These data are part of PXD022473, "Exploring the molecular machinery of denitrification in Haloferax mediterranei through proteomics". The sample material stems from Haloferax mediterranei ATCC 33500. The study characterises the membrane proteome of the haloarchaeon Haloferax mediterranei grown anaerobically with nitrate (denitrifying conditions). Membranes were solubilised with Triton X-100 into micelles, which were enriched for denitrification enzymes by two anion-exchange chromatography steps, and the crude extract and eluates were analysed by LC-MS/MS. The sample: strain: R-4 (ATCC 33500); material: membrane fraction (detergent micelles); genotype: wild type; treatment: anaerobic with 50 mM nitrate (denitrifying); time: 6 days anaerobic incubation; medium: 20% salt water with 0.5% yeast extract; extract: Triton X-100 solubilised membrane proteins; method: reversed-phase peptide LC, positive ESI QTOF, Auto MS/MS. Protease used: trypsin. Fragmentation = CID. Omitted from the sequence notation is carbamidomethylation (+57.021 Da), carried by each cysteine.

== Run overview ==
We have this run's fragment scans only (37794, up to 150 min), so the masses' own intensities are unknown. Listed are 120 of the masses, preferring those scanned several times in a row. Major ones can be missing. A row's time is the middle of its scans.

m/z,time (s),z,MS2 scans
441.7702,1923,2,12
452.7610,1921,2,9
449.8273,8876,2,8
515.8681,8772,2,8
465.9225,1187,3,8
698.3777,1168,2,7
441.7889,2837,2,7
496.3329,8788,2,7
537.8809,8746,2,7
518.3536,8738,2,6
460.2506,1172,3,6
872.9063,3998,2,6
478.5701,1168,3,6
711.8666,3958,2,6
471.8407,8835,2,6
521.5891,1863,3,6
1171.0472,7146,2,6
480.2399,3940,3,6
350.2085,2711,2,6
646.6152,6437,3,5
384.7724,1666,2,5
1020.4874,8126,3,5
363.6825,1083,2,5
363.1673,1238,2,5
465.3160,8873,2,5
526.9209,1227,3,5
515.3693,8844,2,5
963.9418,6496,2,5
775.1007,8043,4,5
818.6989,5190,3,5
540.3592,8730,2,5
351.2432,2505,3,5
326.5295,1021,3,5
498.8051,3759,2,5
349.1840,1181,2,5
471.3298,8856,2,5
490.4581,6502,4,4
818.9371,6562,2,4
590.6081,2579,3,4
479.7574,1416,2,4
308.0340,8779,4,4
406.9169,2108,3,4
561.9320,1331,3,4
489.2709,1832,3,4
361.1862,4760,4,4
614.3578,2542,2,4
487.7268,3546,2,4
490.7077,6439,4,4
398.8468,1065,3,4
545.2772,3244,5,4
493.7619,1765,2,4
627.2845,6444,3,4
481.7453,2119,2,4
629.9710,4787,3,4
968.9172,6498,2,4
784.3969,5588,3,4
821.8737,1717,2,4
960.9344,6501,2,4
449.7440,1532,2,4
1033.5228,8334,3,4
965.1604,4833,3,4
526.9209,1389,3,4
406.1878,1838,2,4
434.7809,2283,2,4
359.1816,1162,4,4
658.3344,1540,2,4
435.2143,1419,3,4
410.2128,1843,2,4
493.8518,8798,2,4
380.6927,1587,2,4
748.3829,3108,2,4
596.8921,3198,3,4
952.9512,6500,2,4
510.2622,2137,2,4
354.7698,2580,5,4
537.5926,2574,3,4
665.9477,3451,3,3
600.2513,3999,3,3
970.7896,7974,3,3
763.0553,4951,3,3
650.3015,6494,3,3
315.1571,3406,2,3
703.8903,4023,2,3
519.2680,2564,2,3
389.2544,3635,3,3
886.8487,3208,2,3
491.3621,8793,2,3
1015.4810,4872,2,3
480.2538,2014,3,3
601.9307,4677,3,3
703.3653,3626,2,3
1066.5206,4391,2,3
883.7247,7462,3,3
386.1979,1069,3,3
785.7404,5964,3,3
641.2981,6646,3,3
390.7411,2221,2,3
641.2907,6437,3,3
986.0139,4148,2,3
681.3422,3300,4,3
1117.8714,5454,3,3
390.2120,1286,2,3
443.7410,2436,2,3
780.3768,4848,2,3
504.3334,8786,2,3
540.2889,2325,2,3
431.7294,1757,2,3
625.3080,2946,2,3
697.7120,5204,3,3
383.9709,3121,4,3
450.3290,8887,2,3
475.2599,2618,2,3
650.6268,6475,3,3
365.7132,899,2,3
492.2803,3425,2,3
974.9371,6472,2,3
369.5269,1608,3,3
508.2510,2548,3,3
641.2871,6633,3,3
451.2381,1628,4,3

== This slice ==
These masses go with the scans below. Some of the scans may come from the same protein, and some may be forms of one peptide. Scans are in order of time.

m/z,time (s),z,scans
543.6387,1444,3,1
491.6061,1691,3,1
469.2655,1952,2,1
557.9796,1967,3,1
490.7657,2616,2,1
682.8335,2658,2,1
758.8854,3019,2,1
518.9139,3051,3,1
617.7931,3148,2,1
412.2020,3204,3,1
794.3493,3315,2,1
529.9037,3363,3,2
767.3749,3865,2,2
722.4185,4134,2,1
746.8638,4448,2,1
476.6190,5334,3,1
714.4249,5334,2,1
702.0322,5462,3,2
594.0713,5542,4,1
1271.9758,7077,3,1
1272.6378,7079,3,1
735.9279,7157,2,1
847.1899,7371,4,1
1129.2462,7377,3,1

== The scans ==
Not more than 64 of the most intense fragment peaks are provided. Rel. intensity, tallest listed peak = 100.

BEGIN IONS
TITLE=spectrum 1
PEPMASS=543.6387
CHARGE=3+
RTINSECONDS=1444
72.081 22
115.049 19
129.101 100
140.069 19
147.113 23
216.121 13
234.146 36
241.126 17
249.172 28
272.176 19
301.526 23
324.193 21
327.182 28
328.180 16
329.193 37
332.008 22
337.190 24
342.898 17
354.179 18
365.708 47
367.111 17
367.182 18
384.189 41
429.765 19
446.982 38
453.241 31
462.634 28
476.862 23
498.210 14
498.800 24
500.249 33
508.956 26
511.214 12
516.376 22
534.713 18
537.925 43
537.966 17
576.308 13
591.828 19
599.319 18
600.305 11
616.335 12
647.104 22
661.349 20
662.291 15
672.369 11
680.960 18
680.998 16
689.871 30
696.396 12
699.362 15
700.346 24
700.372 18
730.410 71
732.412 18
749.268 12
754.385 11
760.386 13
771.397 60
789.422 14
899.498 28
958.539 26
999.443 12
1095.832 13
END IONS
Sequence: REDVVTAKPGQTISK - 99%
Source protein: Inosine-5'-monophosphate dehydrogenase (guaB, I3R435)
Peak assignments: 72.08 is imm. V, 129.10 is y1-H2O, 147.11 is y1, 234.15 is y2, 365.71 is y7^2, 384.19 is int(PGQT), 500.25 is b4, 537.97 is prec-NH3^3, 599.32 is b5, 616.34 is y6-NH3, 672.37 is y13^2, 689.87 is b13-NH3^2, 700.37 is b6, 730.41 is y7, 754.39 is b7-NH3, 771.40 is b7, 899.50 is b8

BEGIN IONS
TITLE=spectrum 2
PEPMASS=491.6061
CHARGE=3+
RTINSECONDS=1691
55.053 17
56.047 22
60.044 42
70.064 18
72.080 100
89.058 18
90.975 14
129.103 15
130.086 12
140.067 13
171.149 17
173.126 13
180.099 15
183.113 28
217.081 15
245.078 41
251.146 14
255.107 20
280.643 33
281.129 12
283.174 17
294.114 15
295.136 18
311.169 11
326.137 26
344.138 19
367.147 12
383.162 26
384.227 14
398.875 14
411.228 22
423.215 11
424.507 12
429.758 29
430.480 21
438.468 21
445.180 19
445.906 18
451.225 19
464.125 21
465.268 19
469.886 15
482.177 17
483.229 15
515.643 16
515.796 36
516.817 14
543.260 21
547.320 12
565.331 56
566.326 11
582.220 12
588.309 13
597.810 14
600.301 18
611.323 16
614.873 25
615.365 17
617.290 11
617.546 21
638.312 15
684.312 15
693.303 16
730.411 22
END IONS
Sequence: EDVVTAKPGQTISK - 90%
Source protein: Inosine-5'-monophosphate dehydrogenase (guaB, I3R435)
Peak assignments: 60.04 is imm. S, 70.06 is imm. P, 72.08 is imm. V, 129.10 is y1-H2O, 130.09 is y1-NH3, 217.08 is a2, 245.08 is b2, 283.17 is int(KPG), 326.14 is b3-H2O, 429.76 is y8^2, 465.27 is y9^2, 515.80 is y10^2, 565.33 is y11^2, 611.32 is b12-H2O^2, 614.87 is y12^2, 730.41 is y7

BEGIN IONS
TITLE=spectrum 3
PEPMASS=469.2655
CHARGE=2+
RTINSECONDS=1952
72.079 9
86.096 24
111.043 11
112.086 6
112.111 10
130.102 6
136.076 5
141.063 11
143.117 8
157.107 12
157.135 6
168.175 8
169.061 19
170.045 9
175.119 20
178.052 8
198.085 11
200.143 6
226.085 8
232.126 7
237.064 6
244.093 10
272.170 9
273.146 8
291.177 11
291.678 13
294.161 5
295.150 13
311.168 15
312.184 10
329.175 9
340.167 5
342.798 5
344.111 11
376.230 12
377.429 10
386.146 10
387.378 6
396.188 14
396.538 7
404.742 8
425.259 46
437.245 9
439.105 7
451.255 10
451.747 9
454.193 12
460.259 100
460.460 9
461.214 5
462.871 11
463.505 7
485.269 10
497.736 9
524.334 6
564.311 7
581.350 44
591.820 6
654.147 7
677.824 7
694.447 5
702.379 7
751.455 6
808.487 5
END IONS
Sequence: EGGLGVLHR - 99%
Source protein: Inosine-5'-monophosphate dehydrogenase (guaB, I3R435)
Peak assignments: 72.08 is imm. V, 86.10 is imm. L/I, 112.09 is imm. R-NH3, 157.11 is y1-H2O, 169.06 is b2-H2O, 175.12 is y1, 226.09 is b3-H2O, 244.09 is b3, 291.18 is y5^2, 295.15 is y2-NH3, 312.18 is y2, 376.23 is y7^2, 396.19 is b5-H2O, 404.74 is y8^2, 425.26 is y3, 460.26 is prec-H2O^2, 524.33 is y4, 581.35 is y5, 694.45 is y6, 751.46 is y7, 808.49 is y8

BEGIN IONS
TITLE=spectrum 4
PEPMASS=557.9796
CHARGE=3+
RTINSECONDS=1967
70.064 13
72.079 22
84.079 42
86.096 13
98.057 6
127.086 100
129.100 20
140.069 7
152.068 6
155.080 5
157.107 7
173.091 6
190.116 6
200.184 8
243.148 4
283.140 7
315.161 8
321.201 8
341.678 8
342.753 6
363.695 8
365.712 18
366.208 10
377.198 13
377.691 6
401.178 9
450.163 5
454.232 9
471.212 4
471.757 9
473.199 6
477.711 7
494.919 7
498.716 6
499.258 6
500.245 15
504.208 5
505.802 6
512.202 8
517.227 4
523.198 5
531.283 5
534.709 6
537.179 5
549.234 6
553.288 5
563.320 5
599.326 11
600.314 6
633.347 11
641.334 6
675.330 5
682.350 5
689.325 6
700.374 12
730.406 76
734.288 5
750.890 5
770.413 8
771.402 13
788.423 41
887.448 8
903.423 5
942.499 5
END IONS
Compared with scan 1, the neutral mass is about 43.02 Da heavier. Shared peaks include that scan's b4, b5, b6, b7, y7 and y7^2.
Sequence: REDVVTAK[Carbamyl]PGQTISK - 90%
Source protein: Inosine-5'-monophosphate dehydrogenase (guaB, I3R435)
Peak assignments: 70.06 is imm. P, 72.08 is imm. V, 84.08 is imm. K-NH3, 86.10 is imm. L/I, 283.14 is int(PGQ), 341.68 is b6-H2O^2, 365.71 is y7^2, 377.20 is b7-H2O^2, 377.69 is b7-NH3^2, 401.18 is b3, 471.76 is b8^2, 500.25 is b4, 599.33 is b5, 633.35 is y6, 682.35 is b6-H2O, 700.37 is b6, 730.41 is y7, 771.40 is b7, 942.50 is b8

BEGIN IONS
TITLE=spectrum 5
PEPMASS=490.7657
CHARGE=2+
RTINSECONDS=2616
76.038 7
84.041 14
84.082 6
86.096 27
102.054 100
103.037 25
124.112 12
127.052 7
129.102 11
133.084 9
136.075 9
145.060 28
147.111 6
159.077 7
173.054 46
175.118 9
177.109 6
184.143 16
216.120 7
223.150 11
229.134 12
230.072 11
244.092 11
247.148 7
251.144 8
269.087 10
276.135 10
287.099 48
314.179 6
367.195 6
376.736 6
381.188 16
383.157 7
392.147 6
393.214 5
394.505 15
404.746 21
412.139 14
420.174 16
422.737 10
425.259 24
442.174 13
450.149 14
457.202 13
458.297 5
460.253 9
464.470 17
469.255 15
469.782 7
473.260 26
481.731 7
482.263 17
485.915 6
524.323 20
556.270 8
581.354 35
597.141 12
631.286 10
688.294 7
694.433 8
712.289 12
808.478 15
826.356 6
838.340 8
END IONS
Compared with scan 3, this peptide measures about 43.00 Da heavier. Recurring here: scan 3's y1, y3, y4, y5, y6, y8 and y8^2. Moved by the same mass: scan 3's b3 to 287.10.
Sequence: [Carbamyl]-EGGLGVLHR - 90%
Source protein: Inosine-5'-monophosphate dehydrogenase (guaB, I3R435)
Peak assignments: 86.10 is imm. L/I, 102.05 is imm. E, 145.06 is a1, 173.05 is b1, 175.12 is y1, 269.09 is b3-H2O, 287.10 is b3, 404.75 is y8^2, 425.26 is y3, 457.20 is b5, 482.26 is prec-NH3^2, 524.32 is y4, 556.27 is b6, 581.35 is y5, 694.43 is y6, 808.48 is y8

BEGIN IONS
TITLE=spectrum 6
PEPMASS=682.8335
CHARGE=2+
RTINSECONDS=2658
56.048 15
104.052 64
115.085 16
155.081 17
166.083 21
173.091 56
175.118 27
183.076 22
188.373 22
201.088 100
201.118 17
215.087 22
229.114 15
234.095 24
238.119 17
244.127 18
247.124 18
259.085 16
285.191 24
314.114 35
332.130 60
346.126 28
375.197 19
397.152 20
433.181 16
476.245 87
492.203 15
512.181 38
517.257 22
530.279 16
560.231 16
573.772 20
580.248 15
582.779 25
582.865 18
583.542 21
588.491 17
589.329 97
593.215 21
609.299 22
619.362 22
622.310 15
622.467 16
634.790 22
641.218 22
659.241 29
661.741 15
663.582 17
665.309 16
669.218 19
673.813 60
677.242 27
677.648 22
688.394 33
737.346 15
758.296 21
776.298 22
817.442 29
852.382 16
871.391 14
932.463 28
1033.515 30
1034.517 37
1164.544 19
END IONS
Sequence: EAMTDEVITAER - 90%
Source protein: Inosine-5'-monophosphate dehydrogenase (guaB, I3R435)
Peak assignments: 104.05 is imm. M, 173.09 is a2, 175.12 is y1, 183.08 is b2-H2O, 201.09 is b2, 314.11 is b3-H2O, 332.13 is b3, 346.13 is int(TDE), 375.20 is y3, 433.18 is b4, 476.25 is y4, 517.26 is y9^2, 573.77 is y10-H2O^2, 582.78 is y10^2, 589.33 is y5, 609.30 is y11-H2O^2, 659.24 is b6-H2O, 673.81 is prec-H2O^2, 677.24 is b6, 688.39 is y6, 758.30 is b7-H2O, 776.30 is b7, 817.44 is y7, 871.39 is b8-H2O, 932.46 is y8, 1033.52 is y9, 1034.52 is y9 isotope, 1164.54 is y10

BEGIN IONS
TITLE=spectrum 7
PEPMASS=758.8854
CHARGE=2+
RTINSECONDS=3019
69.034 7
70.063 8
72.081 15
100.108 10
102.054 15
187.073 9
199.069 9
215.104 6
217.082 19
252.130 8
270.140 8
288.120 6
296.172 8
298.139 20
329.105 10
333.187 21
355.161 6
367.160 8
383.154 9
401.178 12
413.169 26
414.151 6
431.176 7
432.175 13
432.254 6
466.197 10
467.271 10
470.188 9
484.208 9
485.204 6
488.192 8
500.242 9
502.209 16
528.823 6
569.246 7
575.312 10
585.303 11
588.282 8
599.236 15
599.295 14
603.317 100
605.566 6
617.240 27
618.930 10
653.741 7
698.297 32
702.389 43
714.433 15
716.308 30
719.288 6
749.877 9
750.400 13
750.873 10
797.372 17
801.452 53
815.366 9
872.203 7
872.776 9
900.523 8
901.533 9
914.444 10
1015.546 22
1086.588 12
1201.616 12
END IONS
Sequence: ESVDADVVVGNVGTR - 99%
Source protein: Inosine-5'-monophosphate dehydrogenase (guaB, I3R435)
Peak assignments: 72.08 is imm. V, 102.05 is a1, 199.07 is b2-H2O, 215.10 is int(VD), 217.08 is b2, 298.14 is b3-H2O, 333.19 is y3, 413.17 is b4-H2O, 431.18 is b4, 432.25 is y4, 484.21 is b5-H2O, 502.21 is b5, 585.30 is y6-H2O, 599.24 is b6-H2O, 603.32 is y6, 617.24 is b6, 698.30 is b7-H2O, 702.39 is y7, 716.31 is b7, 749.88 is prec-H2O^2, 797.37 is b8-H2O, 801.45 is y8, 815.37 is b8, 900.52 is y9, 901.53 is y9 isotope, 914.44 is b9, 1015.55 is y10, 1086.59 is y11, 1201.62 is y12

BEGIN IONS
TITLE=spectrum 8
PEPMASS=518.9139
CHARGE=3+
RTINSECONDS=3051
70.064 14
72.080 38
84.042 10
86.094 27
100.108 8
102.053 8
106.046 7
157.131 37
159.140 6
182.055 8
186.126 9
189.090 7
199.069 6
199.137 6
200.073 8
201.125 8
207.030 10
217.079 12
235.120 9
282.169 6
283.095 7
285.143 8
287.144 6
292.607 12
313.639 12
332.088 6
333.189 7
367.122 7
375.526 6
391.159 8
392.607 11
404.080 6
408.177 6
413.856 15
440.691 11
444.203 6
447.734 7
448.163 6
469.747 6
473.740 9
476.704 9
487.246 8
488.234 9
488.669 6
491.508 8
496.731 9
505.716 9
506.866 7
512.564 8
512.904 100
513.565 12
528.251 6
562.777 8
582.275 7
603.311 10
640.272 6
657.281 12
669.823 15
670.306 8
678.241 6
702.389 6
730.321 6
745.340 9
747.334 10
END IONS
Sequence: unassigned

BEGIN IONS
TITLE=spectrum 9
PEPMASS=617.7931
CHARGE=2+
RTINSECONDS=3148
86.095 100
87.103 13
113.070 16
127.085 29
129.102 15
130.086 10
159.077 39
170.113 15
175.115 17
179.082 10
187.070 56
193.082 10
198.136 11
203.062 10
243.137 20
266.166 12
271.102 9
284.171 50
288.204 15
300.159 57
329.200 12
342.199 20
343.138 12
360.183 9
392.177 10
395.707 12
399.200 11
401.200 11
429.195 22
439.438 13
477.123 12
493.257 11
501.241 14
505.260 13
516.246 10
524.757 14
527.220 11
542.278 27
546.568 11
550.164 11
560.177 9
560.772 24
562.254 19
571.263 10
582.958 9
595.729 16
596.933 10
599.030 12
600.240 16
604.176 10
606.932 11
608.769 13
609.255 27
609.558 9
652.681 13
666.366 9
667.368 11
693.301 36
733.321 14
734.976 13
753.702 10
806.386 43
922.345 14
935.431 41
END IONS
Sequence: DALELMYDHK - 99%
Source protein: Inosine-5'-monophosphate dehydrogenase (guaB, I3R435)
Peak assignments: 86.10 is imm. L/I, 129.10 is y1-H2O, 130.09 is y1-NH3, 159.08 is a2, 187.07 is b2, 284.17 is y2, 300.16 is b3, 399.20 is y3, 401.20 is a4, 429.20 is b4, 516.25 is y8-NH3^2, 524.76 is y8^2, 542.28 is b5, 562.25 is y4, 693.30 is y5, 806.39 is y6, 935.43 is y7

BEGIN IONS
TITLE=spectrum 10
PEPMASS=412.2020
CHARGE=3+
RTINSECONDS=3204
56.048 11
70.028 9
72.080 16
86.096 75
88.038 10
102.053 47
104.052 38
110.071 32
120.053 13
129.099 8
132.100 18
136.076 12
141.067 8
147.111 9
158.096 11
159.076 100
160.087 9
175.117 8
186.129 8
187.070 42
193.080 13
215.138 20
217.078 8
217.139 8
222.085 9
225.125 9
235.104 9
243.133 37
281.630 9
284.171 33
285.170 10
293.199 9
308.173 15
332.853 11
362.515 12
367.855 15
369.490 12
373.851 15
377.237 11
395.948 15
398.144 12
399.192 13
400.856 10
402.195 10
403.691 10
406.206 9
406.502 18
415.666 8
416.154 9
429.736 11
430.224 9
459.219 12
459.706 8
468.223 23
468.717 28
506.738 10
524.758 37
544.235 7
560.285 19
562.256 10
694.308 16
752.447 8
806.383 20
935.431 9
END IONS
Same neutral mass as scan 9, at another charge. The peaks in common include that scan's b2, y2, y3, y4, y6, y7 and y8^2.
Sequence: DALELMYDHK - 90%
Source protein: Inosine-5'-monophosphate dehydrogenase (guaB, I3R435)
Peak assignments: 86.10 is imm. L/I, 88.04 is a1, 102.05 is imm. E, 104.05 is imm. M, 110.07 is imm. H, 136.08 is imm. Y, 147.11 is y1, 159.08 is a2, 187.07 is b2, 215.14 is int(LE-CO), 243.13 is int(LE), 281.63 is y4^2, 284.17 is y2, 373.85 is y9^3, 399.19 is y3, 403.69 is y6^2, 416.15 is int(YDH), 459.22 is y7-H2O^2, 459.71 is y7-NH3^2, 468.22 is y7^2, 524.76 is y8^2, 560.29 is y9^2, 562.26 is y4, 806.38 is y6, 935.43 is y7

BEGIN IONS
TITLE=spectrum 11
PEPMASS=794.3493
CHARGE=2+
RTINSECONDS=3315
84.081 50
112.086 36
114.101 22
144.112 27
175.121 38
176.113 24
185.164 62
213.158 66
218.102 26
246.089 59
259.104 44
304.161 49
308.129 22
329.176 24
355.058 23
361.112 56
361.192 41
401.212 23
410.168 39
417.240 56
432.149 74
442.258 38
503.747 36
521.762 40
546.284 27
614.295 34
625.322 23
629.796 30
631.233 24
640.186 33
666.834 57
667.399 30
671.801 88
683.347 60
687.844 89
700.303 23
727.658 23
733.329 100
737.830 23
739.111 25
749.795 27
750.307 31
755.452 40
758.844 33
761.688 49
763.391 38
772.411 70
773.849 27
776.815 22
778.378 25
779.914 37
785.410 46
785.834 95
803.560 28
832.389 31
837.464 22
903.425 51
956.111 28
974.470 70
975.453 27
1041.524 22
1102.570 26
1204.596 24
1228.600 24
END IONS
Sequence: NMDADQMVHEIER - 99%
Source protein: Inosine-5'-monophosphate dehydrogenase (guaB, I3R435)
Peak assignments: 112.09 is imm. R-NH3, 175.12 is y1, 246.09 is b2, 304.16 is y2, 361.11 is b3, 417.24 is y3, 432.15 is b4, 546.28 is y4, 614.30 is y10^2, 671.80 is y11^2, 683.35 is y5, 785.83 is prec-NH3^2, 1041.52 is y8

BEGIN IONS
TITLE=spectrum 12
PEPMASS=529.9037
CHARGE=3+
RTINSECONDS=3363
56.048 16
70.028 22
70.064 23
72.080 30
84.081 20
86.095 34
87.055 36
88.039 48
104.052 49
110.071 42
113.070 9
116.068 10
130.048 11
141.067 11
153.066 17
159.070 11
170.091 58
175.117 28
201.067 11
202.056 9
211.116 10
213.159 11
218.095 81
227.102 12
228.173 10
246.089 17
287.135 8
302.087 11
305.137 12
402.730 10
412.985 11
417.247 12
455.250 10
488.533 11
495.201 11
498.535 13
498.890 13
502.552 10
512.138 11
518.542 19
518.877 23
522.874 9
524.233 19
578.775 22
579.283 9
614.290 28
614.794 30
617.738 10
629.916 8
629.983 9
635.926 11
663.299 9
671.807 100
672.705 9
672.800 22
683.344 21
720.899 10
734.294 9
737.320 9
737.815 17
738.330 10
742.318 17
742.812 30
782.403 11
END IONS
Same neutral mass as scan 11, at another charge. The peaks in common include scan 11's b2, y1, y3, y5, y10^2 and y11^2.
Sequence: NMDADQMVHEIER - 99%
Source protein: Inosine-5'-monophosphate dehydrogenase (guaB, I3R435)
Peak assignments: 72.08 is imm. V, 86.10 is imm. L/I, 87.06 is a1, 88.04 is imm. D, 104.05 is imm. M, 110.07 is imm. H, 175.12 is y1, 218.10 is a2, 246.09 is b2, 287.14 is y2-NH3, 417.25 is y3, 524.23 is prec-NH3^3, 578.78 is y9^2, 614.29 is y10^2, 614.79 is y10^2 isotope, 663.30 is y11-NH3^2, 671.81 is y11^2, 683.34 is y5, 737.32 is y12^2, 782.40 is y6

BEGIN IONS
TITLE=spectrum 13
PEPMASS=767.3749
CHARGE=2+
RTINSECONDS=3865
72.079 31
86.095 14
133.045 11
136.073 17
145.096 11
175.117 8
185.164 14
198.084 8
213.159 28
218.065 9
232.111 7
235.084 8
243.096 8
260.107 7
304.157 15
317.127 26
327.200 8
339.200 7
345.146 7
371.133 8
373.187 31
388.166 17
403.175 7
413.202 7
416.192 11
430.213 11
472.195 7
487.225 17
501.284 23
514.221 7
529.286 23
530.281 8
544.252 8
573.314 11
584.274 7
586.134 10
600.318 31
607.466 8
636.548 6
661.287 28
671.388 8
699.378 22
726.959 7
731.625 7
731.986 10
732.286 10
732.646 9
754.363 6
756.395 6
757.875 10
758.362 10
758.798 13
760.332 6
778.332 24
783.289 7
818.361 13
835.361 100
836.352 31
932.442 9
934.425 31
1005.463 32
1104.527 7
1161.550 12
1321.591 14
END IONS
Sequence: LVCGVAVGPFDDER - 99%
Source protein: Inosine-5'-monophosphate dehydrogenase (guaB, I3R435)
Peak assignments: 72.08 is imm. V, 86.10 is imm. L/I, 175.12 is y1, 185.16 is a2, 213.16 is b2, 232.11 is int(VC-CO), 260.11 is int(VC), 304.16 is y2, 317.13 is int(VCG), 327.20 is int(GVAV), 373.19 is b3, 388.17 is int(CGVA), 416.19 is int(VCGV), 430.21 is b4, 501.28 is a5, 529.29 is b5, 544.25 is y10-NH3^2, 600.32 is b6, 661.29 is y12^2, 671.39 is a7, 699.38 is b7, 756.40 is b8, 758.36 is prec-H2O^2, 760.33 is y6-H2O, 778.33 is y6, 835.36 is y7, 934.43 is y8, 1005.46 is y9, 1104.53 is y10, 1161.55 is y11, 1321.59 is y12

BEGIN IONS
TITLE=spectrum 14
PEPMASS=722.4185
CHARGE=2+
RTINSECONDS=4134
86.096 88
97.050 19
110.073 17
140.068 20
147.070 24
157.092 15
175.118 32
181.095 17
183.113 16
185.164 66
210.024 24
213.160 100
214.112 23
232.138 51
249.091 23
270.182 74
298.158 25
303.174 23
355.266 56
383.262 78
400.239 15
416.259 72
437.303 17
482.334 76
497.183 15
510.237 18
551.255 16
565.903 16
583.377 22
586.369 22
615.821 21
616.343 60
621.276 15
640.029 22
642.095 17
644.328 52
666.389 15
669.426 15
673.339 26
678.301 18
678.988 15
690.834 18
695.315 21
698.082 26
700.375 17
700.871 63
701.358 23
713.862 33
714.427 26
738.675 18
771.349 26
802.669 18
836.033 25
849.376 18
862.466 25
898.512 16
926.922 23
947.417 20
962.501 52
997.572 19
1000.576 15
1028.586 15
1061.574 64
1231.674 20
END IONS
Sequence: LVGLVTM[Oxidation]QGILQR - 99%
Source protein: Inosine-5'-monophosphate dehydrogenase (guaB, I3R435)
Peak assignments: 86.10 is imm. L/I, 175.12 is y1, 185.16 is a2, 213.16 is b2, 249.09 is int(TM[Oxidation]), 270.18 is b3, 303.17 is y2, 355.27 is a4, 383.26 is b4, 416.26 is y3, 482.33 is b5, 583.38 is b6, 586.37 is y5, 616.34 is y11^2, 714.43 is y6, 898.51 is y8-CH4SO, 962.50 is y8, 997.57 is y9-CH4SO, 1000.58 is a10, 1028.59 is b10, 1061.57 is y9, 1231.67 is y11

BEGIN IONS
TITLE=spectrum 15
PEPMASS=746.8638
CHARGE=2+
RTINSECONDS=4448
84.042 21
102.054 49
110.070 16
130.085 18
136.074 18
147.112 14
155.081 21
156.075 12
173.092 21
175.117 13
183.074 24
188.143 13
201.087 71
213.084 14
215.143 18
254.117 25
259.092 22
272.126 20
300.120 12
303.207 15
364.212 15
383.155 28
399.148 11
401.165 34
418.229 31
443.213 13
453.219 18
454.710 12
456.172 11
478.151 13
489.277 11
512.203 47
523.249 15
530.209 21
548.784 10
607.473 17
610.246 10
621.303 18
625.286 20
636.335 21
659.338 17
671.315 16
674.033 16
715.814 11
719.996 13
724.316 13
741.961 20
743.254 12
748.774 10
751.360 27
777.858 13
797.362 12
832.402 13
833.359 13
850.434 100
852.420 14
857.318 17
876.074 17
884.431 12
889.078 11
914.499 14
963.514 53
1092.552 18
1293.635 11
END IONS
Sequence: EAAEELVDFADGVK - 99%
Source protein: Inosine-5'-monophosphate dehydrogenase (guaB, I3R435)
Peak assignments: 102.05 is a1, 130.09 is y1-NH3, 147.11 is y1, 173.09 is a2, 183.07 is b2-H2O, 201.09 is b2, 254.12 is b3-H2O, 259.09 is int(EE), 272.13 is b3, 303.21 is y3, 383.16 is b4-H2O, 401.17 is b4, 418.23 is y4, 443.21 is int(AEEL), 512.20 is b5-H2O, 530.21 is b5, 625.29 is b6-H2O, 636.34 is y6, 751.36 is y7, 850.43 is y8, 963.51 is y9, 1092.55 is y10

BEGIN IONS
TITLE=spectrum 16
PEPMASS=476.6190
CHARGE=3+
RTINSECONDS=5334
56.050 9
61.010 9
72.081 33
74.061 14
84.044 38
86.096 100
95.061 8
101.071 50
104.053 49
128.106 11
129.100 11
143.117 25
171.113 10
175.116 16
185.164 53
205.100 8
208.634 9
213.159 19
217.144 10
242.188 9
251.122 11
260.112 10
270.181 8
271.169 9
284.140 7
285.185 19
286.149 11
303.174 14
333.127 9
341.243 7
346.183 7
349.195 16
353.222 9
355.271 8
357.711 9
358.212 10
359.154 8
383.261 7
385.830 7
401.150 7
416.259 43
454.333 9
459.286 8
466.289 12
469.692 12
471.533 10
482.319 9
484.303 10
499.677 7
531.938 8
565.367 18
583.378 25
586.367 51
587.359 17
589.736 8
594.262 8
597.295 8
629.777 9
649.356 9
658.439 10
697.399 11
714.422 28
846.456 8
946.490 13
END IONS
Relative to scan 14, this peptide measures about 15.99 Da lighter. Recurring here: scan 14's b2, b3, b4, b6, y1, y2, y3 and y5.
Sequence: LVGLVTMQGILQR - 99%
Source protein: Inosine-5'-monophosphate dehydrogenase (guaB, I3R435)
Peak assignments: 72.08 is imm. V, 74.06 is imm. T, 84.04 is imm. Q-NH3, 86.10 is imm. L/I, 101.07 is imm. Q, 104.05 is imm. M, 143.12 is int(GL-CO), 171.11 is int(GL), 175.12 is y1, 185.16 is a2, 208.63 is y3^2, 213.16 is b2, 242.19 is a3, 270.18 is b3, 286.15 is y2-NH3, 303.17 is y2, 349.20 is y6-NH3^2, 355.27 is a4, 357.71 is y6^2, 383.26 is b4, 416.26 is y3, 565.37 is b6-H2O, 583.38 is b6, 586.37 is y5, 649.36 is y12-NH3^2, 697.40 is y6-NH3, 714.42 is b7, 946.49 is y8

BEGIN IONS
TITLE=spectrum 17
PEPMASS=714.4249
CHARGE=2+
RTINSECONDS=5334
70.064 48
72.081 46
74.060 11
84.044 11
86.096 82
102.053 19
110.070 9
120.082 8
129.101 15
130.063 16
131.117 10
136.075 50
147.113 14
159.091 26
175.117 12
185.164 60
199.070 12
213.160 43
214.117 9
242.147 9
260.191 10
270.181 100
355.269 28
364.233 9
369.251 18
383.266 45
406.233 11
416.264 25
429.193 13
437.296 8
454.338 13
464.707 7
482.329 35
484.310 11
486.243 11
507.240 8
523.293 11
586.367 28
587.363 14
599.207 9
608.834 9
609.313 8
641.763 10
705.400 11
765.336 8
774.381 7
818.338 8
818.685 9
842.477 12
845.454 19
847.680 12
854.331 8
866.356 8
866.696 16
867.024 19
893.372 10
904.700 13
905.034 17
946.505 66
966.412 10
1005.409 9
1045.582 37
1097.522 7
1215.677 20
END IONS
The same neutral mass as scan 16, in a different charge state and at about the same time. Recurring here: scan 16's b2, b3, b4, y1, y3, y5 and y8.
Sequence: LVGLVTMQGILQR - 99%
Source protein: Inosine-5'-monophosphate dehydrogenase (guaB, I3R435)
Peak assignments: 72.08 is imm. V, 74.06 is imm. T, 84.04 is imm. Q-NH3, 86.10 is imm. L/I, 175.12 is y1, 185.16 is a2, 213.16 is b2, 242.15 is int(LQ), 270.18 is b3, 355.27 is a4, 369.25 is int(VGLV), 383.27 is b4, 416.26 is y3, 454.34 is a5, 482.33 is b5, 523.29 is y9^2, 586.37 is y5, 842.48 is b8, 845.45 is y7, 946.51 is y8, 1045.58 is y9, 1215.68 is y11

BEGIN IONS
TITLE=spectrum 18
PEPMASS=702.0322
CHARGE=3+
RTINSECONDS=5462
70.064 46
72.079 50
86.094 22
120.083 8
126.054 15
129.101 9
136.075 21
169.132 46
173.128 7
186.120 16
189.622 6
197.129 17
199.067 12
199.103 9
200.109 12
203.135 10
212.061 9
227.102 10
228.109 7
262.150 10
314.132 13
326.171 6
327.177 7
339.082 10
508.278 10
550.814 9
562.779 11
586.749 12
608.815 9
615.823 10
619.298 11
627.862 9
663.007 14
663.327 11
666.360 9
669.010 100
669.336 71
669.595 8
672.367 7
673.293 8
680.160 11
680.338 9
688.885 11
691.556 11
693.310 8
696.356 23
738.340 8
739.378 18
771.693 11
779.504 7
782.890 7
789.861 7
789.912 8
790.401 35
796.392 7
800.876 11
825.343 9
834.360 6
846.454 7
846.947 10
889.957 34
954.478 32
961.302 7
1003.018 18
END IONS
Sequence: VPESLTFDDVLLRPMESR - 99%
Source protein: Inosine-5'-monophosphate dehydrogenase (guaB, I3R435)
Peak assignments: 70.06 is imm. P, 72.08 is imm. V, 86.09 is imm. L/I, 120.08 is imm. F, 169.13 is a2, 197.13 is b2, 262.15 is y2, 314.13 is int(PES), 326.17 is b3, 508.28 is b5-H2O, 550.81 is y9^2, 619.30 is y5, 669.01 is y17^3, 696.36 is prec-NH3^3, 739.38 is y12^2, 789.91 is y13^2, 846.45 is y14^2, 889.96 is y15^2, 954.48 is y16^2, 1003.02 is y17^2

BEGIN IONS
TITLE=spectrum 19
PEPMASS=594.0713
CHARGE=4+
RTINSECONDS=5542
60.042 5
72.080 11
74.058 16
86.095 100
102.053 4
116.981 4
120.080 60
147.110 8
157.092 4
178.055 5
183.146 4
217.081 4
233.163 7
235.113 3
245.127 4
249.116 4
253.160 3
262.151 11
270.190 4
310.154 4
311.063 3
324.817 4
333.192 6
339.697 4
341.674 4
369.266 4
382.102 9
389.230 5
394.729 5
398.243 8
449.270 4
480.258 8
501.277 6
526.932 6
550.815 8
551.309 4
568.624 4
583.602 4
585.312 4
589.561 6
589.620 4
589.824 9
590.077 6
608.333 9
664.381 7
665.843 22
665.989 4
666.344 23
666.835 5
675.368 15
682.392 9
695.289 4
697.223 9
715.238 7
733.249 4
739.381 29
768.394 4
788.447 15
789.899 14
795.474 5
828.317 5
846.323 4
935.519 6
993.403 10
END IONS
Compared with scan 18, this peptide measures about 269.18 Da heavier. The peaks in common include that scan's y2, y9^2, y12^2 and y13^2.
Sequence: LRVPESLTFDDVLLRPMESR - 99%
Source protein: Inosine-5'-monophosphate dehydrogenase (guaB, I3R435)
Peak assignments: 72.08 is imm. V, 86.10 is imm. L/I, 120.08 is imm. F, 217.08 is int(ES), 245.13 is y2-NH3, 262.15 is y2, 270.19 is b2, 369.27 is b3, 389.23 is b7-H2O^2, 398.24 is b7^2, 501.28 is y8^2, 526.93 is y13^3, 550.82 is y9^2, 589.56 is prec-H2O^4, 589.82 is prec-NH3^4, 590.08 is prec-NH3^4 isotope, 608.33 is y10^2, 664.38 is b6-H2O, 665.84 is y11^2, 666.34 is y11^2 isotope, 682.39 is b6, 739.38 is y12^2, 789.90 is y13^2, 795.47 is b7

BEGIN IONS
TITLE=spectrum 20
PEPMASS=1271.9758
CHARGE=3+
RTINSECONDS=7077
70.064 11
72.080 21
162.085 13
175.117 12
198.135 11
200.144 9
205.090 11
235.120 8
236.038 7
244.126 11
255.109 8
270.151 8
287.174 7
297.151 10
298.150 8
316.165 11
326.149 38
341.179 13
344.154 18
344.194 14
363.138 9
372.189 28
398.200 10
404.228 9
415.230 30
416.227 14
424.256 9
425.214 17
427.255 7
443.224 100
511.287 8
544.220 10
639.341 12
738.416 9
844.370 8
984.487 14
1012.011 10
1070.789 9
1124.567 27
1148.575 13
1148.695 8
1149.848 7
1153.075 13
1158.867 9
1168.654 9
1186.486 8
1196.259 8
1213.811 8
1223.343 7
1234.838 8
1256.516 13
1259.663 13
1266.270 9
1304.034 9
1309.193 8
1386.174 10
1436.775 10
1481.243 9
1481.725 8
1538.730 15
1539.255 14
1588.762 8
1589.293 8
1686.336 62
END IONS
Sequence: AGVSGAPVVDDDDVVLGIISGTDIRPYLEVGESDEVR - 60%
Source protein: Inosine-5'-monophosphate dehydrogenase (guaB, I3R435), if the peptide is right
Peak assignments: 70.06 is imm. P, 72.08 is imm. V, 175.12 is y1, 244.13 is int(GVS), 297.15 is b4-H2O, 372.19 is b5, 415.23 is a6, 425.21 is b6-H2O, 427.26 is int(DVVL), 443.22 is b6, 639.34 is b8, 738.42 is b9, 1124.57 is y20^2, 1153.08 is y21^2, 1196.26 is y34^3, 1266.27 is prec-NH3^3, 1481.24 is y27^2, 1538.73 is y28^2, 1686.34 is y31^2

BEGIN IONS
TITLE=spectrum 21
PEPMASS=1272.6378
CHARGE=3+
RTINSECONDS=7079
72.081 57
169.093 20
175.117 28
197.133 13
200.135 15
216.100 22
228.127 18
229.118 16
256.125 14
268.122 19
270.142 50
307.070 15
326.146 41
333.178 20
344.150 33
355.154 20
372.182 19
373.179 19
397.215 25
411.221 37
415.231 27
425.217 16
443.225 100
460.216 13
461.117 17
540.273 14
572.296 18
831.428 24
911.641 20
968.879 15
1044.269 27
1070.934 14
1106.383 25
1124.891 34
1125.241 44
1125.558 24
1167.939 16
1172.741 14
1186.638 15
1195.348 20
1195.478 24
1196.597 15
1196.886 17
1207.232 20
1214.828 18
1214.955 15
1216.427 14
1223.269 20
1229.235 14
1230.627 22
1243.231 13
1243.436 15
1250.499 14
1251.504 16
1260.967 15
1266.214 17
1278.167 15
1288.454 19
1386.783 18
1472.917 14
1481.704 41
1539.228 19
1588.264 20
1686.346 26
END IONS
Sequence: AGVSGAPVVDDDDVVLGIISGTDIRPYLEVGESDEVR with an M+2 precursor - 55%
Source protein: Inosine-5'-monophosphate dehydrogenase (guaB, I3R435), if the peptide is right
Peak assignments: 72.08 is imm. V, 175.12 is y1, 200.14 is a3, 372.18 is b5, 411.22 is int(PVVD), 425.22 is b6-H2O, 443.23 is b6, 540.27 is b7, 831.43 is y14^2, 1588.26 is y29^2, 1686.35 is y31^2

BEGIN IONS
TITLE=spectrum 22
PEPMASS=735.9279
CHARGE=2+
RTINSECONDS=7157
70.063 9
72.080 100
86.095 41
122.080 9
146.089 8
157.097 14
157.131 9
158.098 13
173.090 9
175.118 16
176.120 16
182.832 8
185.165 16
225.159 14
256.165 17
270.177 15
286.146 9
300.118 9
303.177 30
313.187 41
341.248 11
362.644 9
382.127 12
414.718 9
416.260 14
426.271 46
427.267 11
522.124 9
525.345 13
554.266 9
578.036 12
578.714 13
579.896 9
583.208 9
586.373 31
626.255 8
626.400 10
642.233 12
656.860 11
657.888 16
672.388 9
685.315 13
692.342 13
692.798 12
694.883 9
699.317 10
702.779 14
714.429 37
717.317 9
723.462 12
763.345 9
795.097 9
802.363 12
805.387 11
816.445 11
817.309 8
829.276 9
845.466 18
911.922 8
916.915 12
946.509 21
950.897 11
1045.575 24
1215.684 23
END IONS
Compared with scan 17, this peptide measures about 43.01 Da heavier. Recurring here: scan 17's y1, y3, y5, y7, y8, y9 and y11. Moved by the same mass: that scan's b2 to 256.17, b3 to 313.19, b4 to 426.27, b5 to 525.35.
Sequence: [Carbamyl]-LVGLVTMQGILQR - 90%
Source protein: Inosine-5'-monophosphate dehydrogenase (guaB, I3R435)
Peak assignments: 72.08 is imm. V, 86.10 is imm. L/I, 157.10 is b1, 175.12 is y1, 256.17 is b2, 286.15 is y2-NH3, 303.18 is y2, 313.19 is b3, 414.72 is y7-NH3^2, 416.26 is y3, 426.27 is b4, 525.35 is b5, 586.37 is y5, 657.89 is y12^2, 714.43 is y6, 845.47 is y7, 946.51 is y8, 1045.58 is y9, 1215.68 is y11

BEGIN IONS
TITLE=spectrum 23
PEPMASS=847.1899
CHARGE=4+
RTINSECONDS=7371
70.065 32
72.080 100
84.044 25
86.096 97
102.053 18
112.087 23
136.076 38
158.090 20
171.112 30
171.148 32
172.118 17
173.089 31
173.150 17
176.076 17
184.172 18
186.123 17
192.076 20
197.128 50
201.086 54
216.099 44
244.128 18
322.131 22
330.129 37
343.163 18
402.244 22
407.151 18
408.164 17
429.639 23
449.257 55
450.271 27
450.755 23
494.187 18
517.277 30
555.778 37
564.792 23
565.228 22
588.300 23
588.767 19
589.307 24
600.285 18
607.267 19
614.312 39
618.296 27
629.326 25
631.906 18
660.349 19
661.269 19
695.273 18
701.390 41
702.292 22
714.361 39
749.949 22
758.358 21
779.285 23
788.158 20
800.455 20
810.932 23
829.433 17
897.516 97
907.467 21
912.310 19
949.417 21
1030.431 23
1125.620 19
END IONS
Sequence: VVSGSGMPQITAVAEVADVASQYDIPVIADGGIR - 60%
Source protein: Inosine-5'-monophosphate dehydrogenase (guaB, I3R435), if the peptide is right
Peak assignments: 70.07 is imm. P, 72.08 is imm. V, 84.04 is imm. E-H2O, 86.10 is imm. L/I, 102.05 is imm. E, 112.09 is imm. R-NH3, 136.08 is imm. Y, 158.09 is y1-NH3, 171.15 is a2, 244.13 is int(VSG), 402.24 is y4, 407.15 is int(QYD), 449.26 is y9^2, 494.19 is int(SQYD), 517.28 is y5, 588.30 is y6, 600.29 is b7-H2O, 618.30 is b7, 701.39 is y7, 800.46 is y8, 897.52 is y9, 1125.62 is y11

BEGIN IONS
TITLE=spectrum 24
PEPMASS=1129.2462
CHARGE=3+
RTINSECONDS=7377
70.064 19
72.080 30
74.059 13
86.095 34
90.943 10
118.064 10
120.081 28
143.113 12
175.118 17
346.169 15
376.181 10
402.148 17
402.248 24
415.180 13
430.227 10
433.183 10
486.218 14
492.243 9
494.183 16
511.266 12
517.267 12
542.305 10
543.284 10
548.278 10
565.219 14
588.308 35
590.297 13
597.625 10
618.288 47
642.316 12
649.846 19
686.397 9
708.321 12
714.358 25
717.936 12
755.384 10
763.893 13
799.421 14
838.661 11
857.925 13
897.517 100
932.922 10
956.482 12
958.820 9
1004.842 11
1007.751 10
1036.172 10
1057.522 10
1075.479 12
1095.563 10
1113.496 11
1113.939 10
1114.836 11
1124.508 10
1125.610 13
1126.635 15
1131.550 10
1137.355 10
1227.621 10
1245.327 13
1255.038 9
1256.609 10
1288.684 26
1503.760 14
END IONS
Sequence: VVSGSGMPQITAVAEVADVASQYDIPVIADGGIR - 90%
Source protein: Inosine-5'-monophosphate dehydrogenase (guaB, I3R435)
Peak assignments: 70.06 is imm. P, 72.08 is imm. V, 74.06 is imm. T, 86.10 is imm. L/I, 175.12 is y1, 402.25 is y4, 415.18 is int(EVAD), 430.23 is b5, 494.18 is int(SQYD), 517.27 is y5, 588.31 is y6, 590.30 is a7, 618.29 is b7, 897.52 is y9, 956.48 is b10, 1057.52 is b11, 1125.61 is y11, 1227.62 is b13, 1288.68 is y12, 1503.76 is y14

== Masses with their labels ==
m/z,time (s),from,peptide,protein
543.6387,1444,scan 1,REDVVTAKPGQTISK,guaB
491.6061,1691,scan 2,EDVVTAKPGQTISK,guaB
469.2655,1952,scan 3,EGGLGVLHR,guaB
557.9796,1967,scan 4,REDVVTAK[Carbamyl]PGQTISK,guaB
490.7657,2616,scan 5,[Carbamyl]-EGGLGVLHR,guaB
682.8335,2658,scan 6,EAMTDEVITAER,guaB
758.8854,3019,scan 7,ESVDADVVVGNVGTR,guaB
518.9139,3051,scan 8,unknown,-
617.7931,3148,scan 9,DALELMYDHK,guaB
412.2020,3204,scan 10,DALELMYDHK,guaB
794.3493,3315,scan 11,NMDADQMVHEIER,guaB
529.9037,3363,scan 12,NMDADQMVHEIER,guaB
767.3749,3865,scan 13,LVCGVAVGPFDDER,guaB
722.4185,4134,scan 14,LVGLVTM[Oxidation]QGILQR,guaB
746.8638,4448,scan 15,EAAEELVDFADGVK,guaB
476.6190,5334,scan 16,LVGLVTMQGILQR,guaB
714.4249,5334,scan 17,LVGLVTMQGILQR,guaB
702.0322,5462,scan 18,VPESLTFDDVLLRPMESR,guaB
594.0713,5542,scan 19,LRVPESLTFDDVLLRPMESR,guaB
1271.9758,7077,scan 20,AGVSGAPVVDDDDVVLGIISGTDIRPYLEVGESDEVR (uncertain),"guaB, if the peptide is right"
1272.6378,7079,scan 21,AGVSGAPVVDDDDVVLGIISGTDIRPYLEVGESDEVR with an M+2 precursor (uncertain),"guaB, if the peptide is right"
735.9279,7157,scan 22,[Carbamyl]-LVGLVTMQGILQR,guaB
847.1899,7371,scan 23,VVSGSGMPQITAVAEVADVASQYDIPVIADGGIR (uncertain),"guaB, if the peptide is right"
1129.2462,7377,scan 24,VVSGSGMPQITAVAEVADVASQYDIPVIADGGIR,guaB

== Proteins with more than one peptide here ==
- Scans 1, 2, 3, 4, 5, 6, 7, 9, 10, 11, 12, 13, 14, 15, 16, 17, 18, 19, 22 and 24: 13 peptides of Inosine-5'-monophosphate dehydrogenase (guaB, I3R435). These scans cover residues 15-34, 76-97, 108-122, 167-178, 184-193, 206-218, 232-245, 278-306 and 319-352 of its 498 residues. Scans 20, 21 and 23 may belong here too.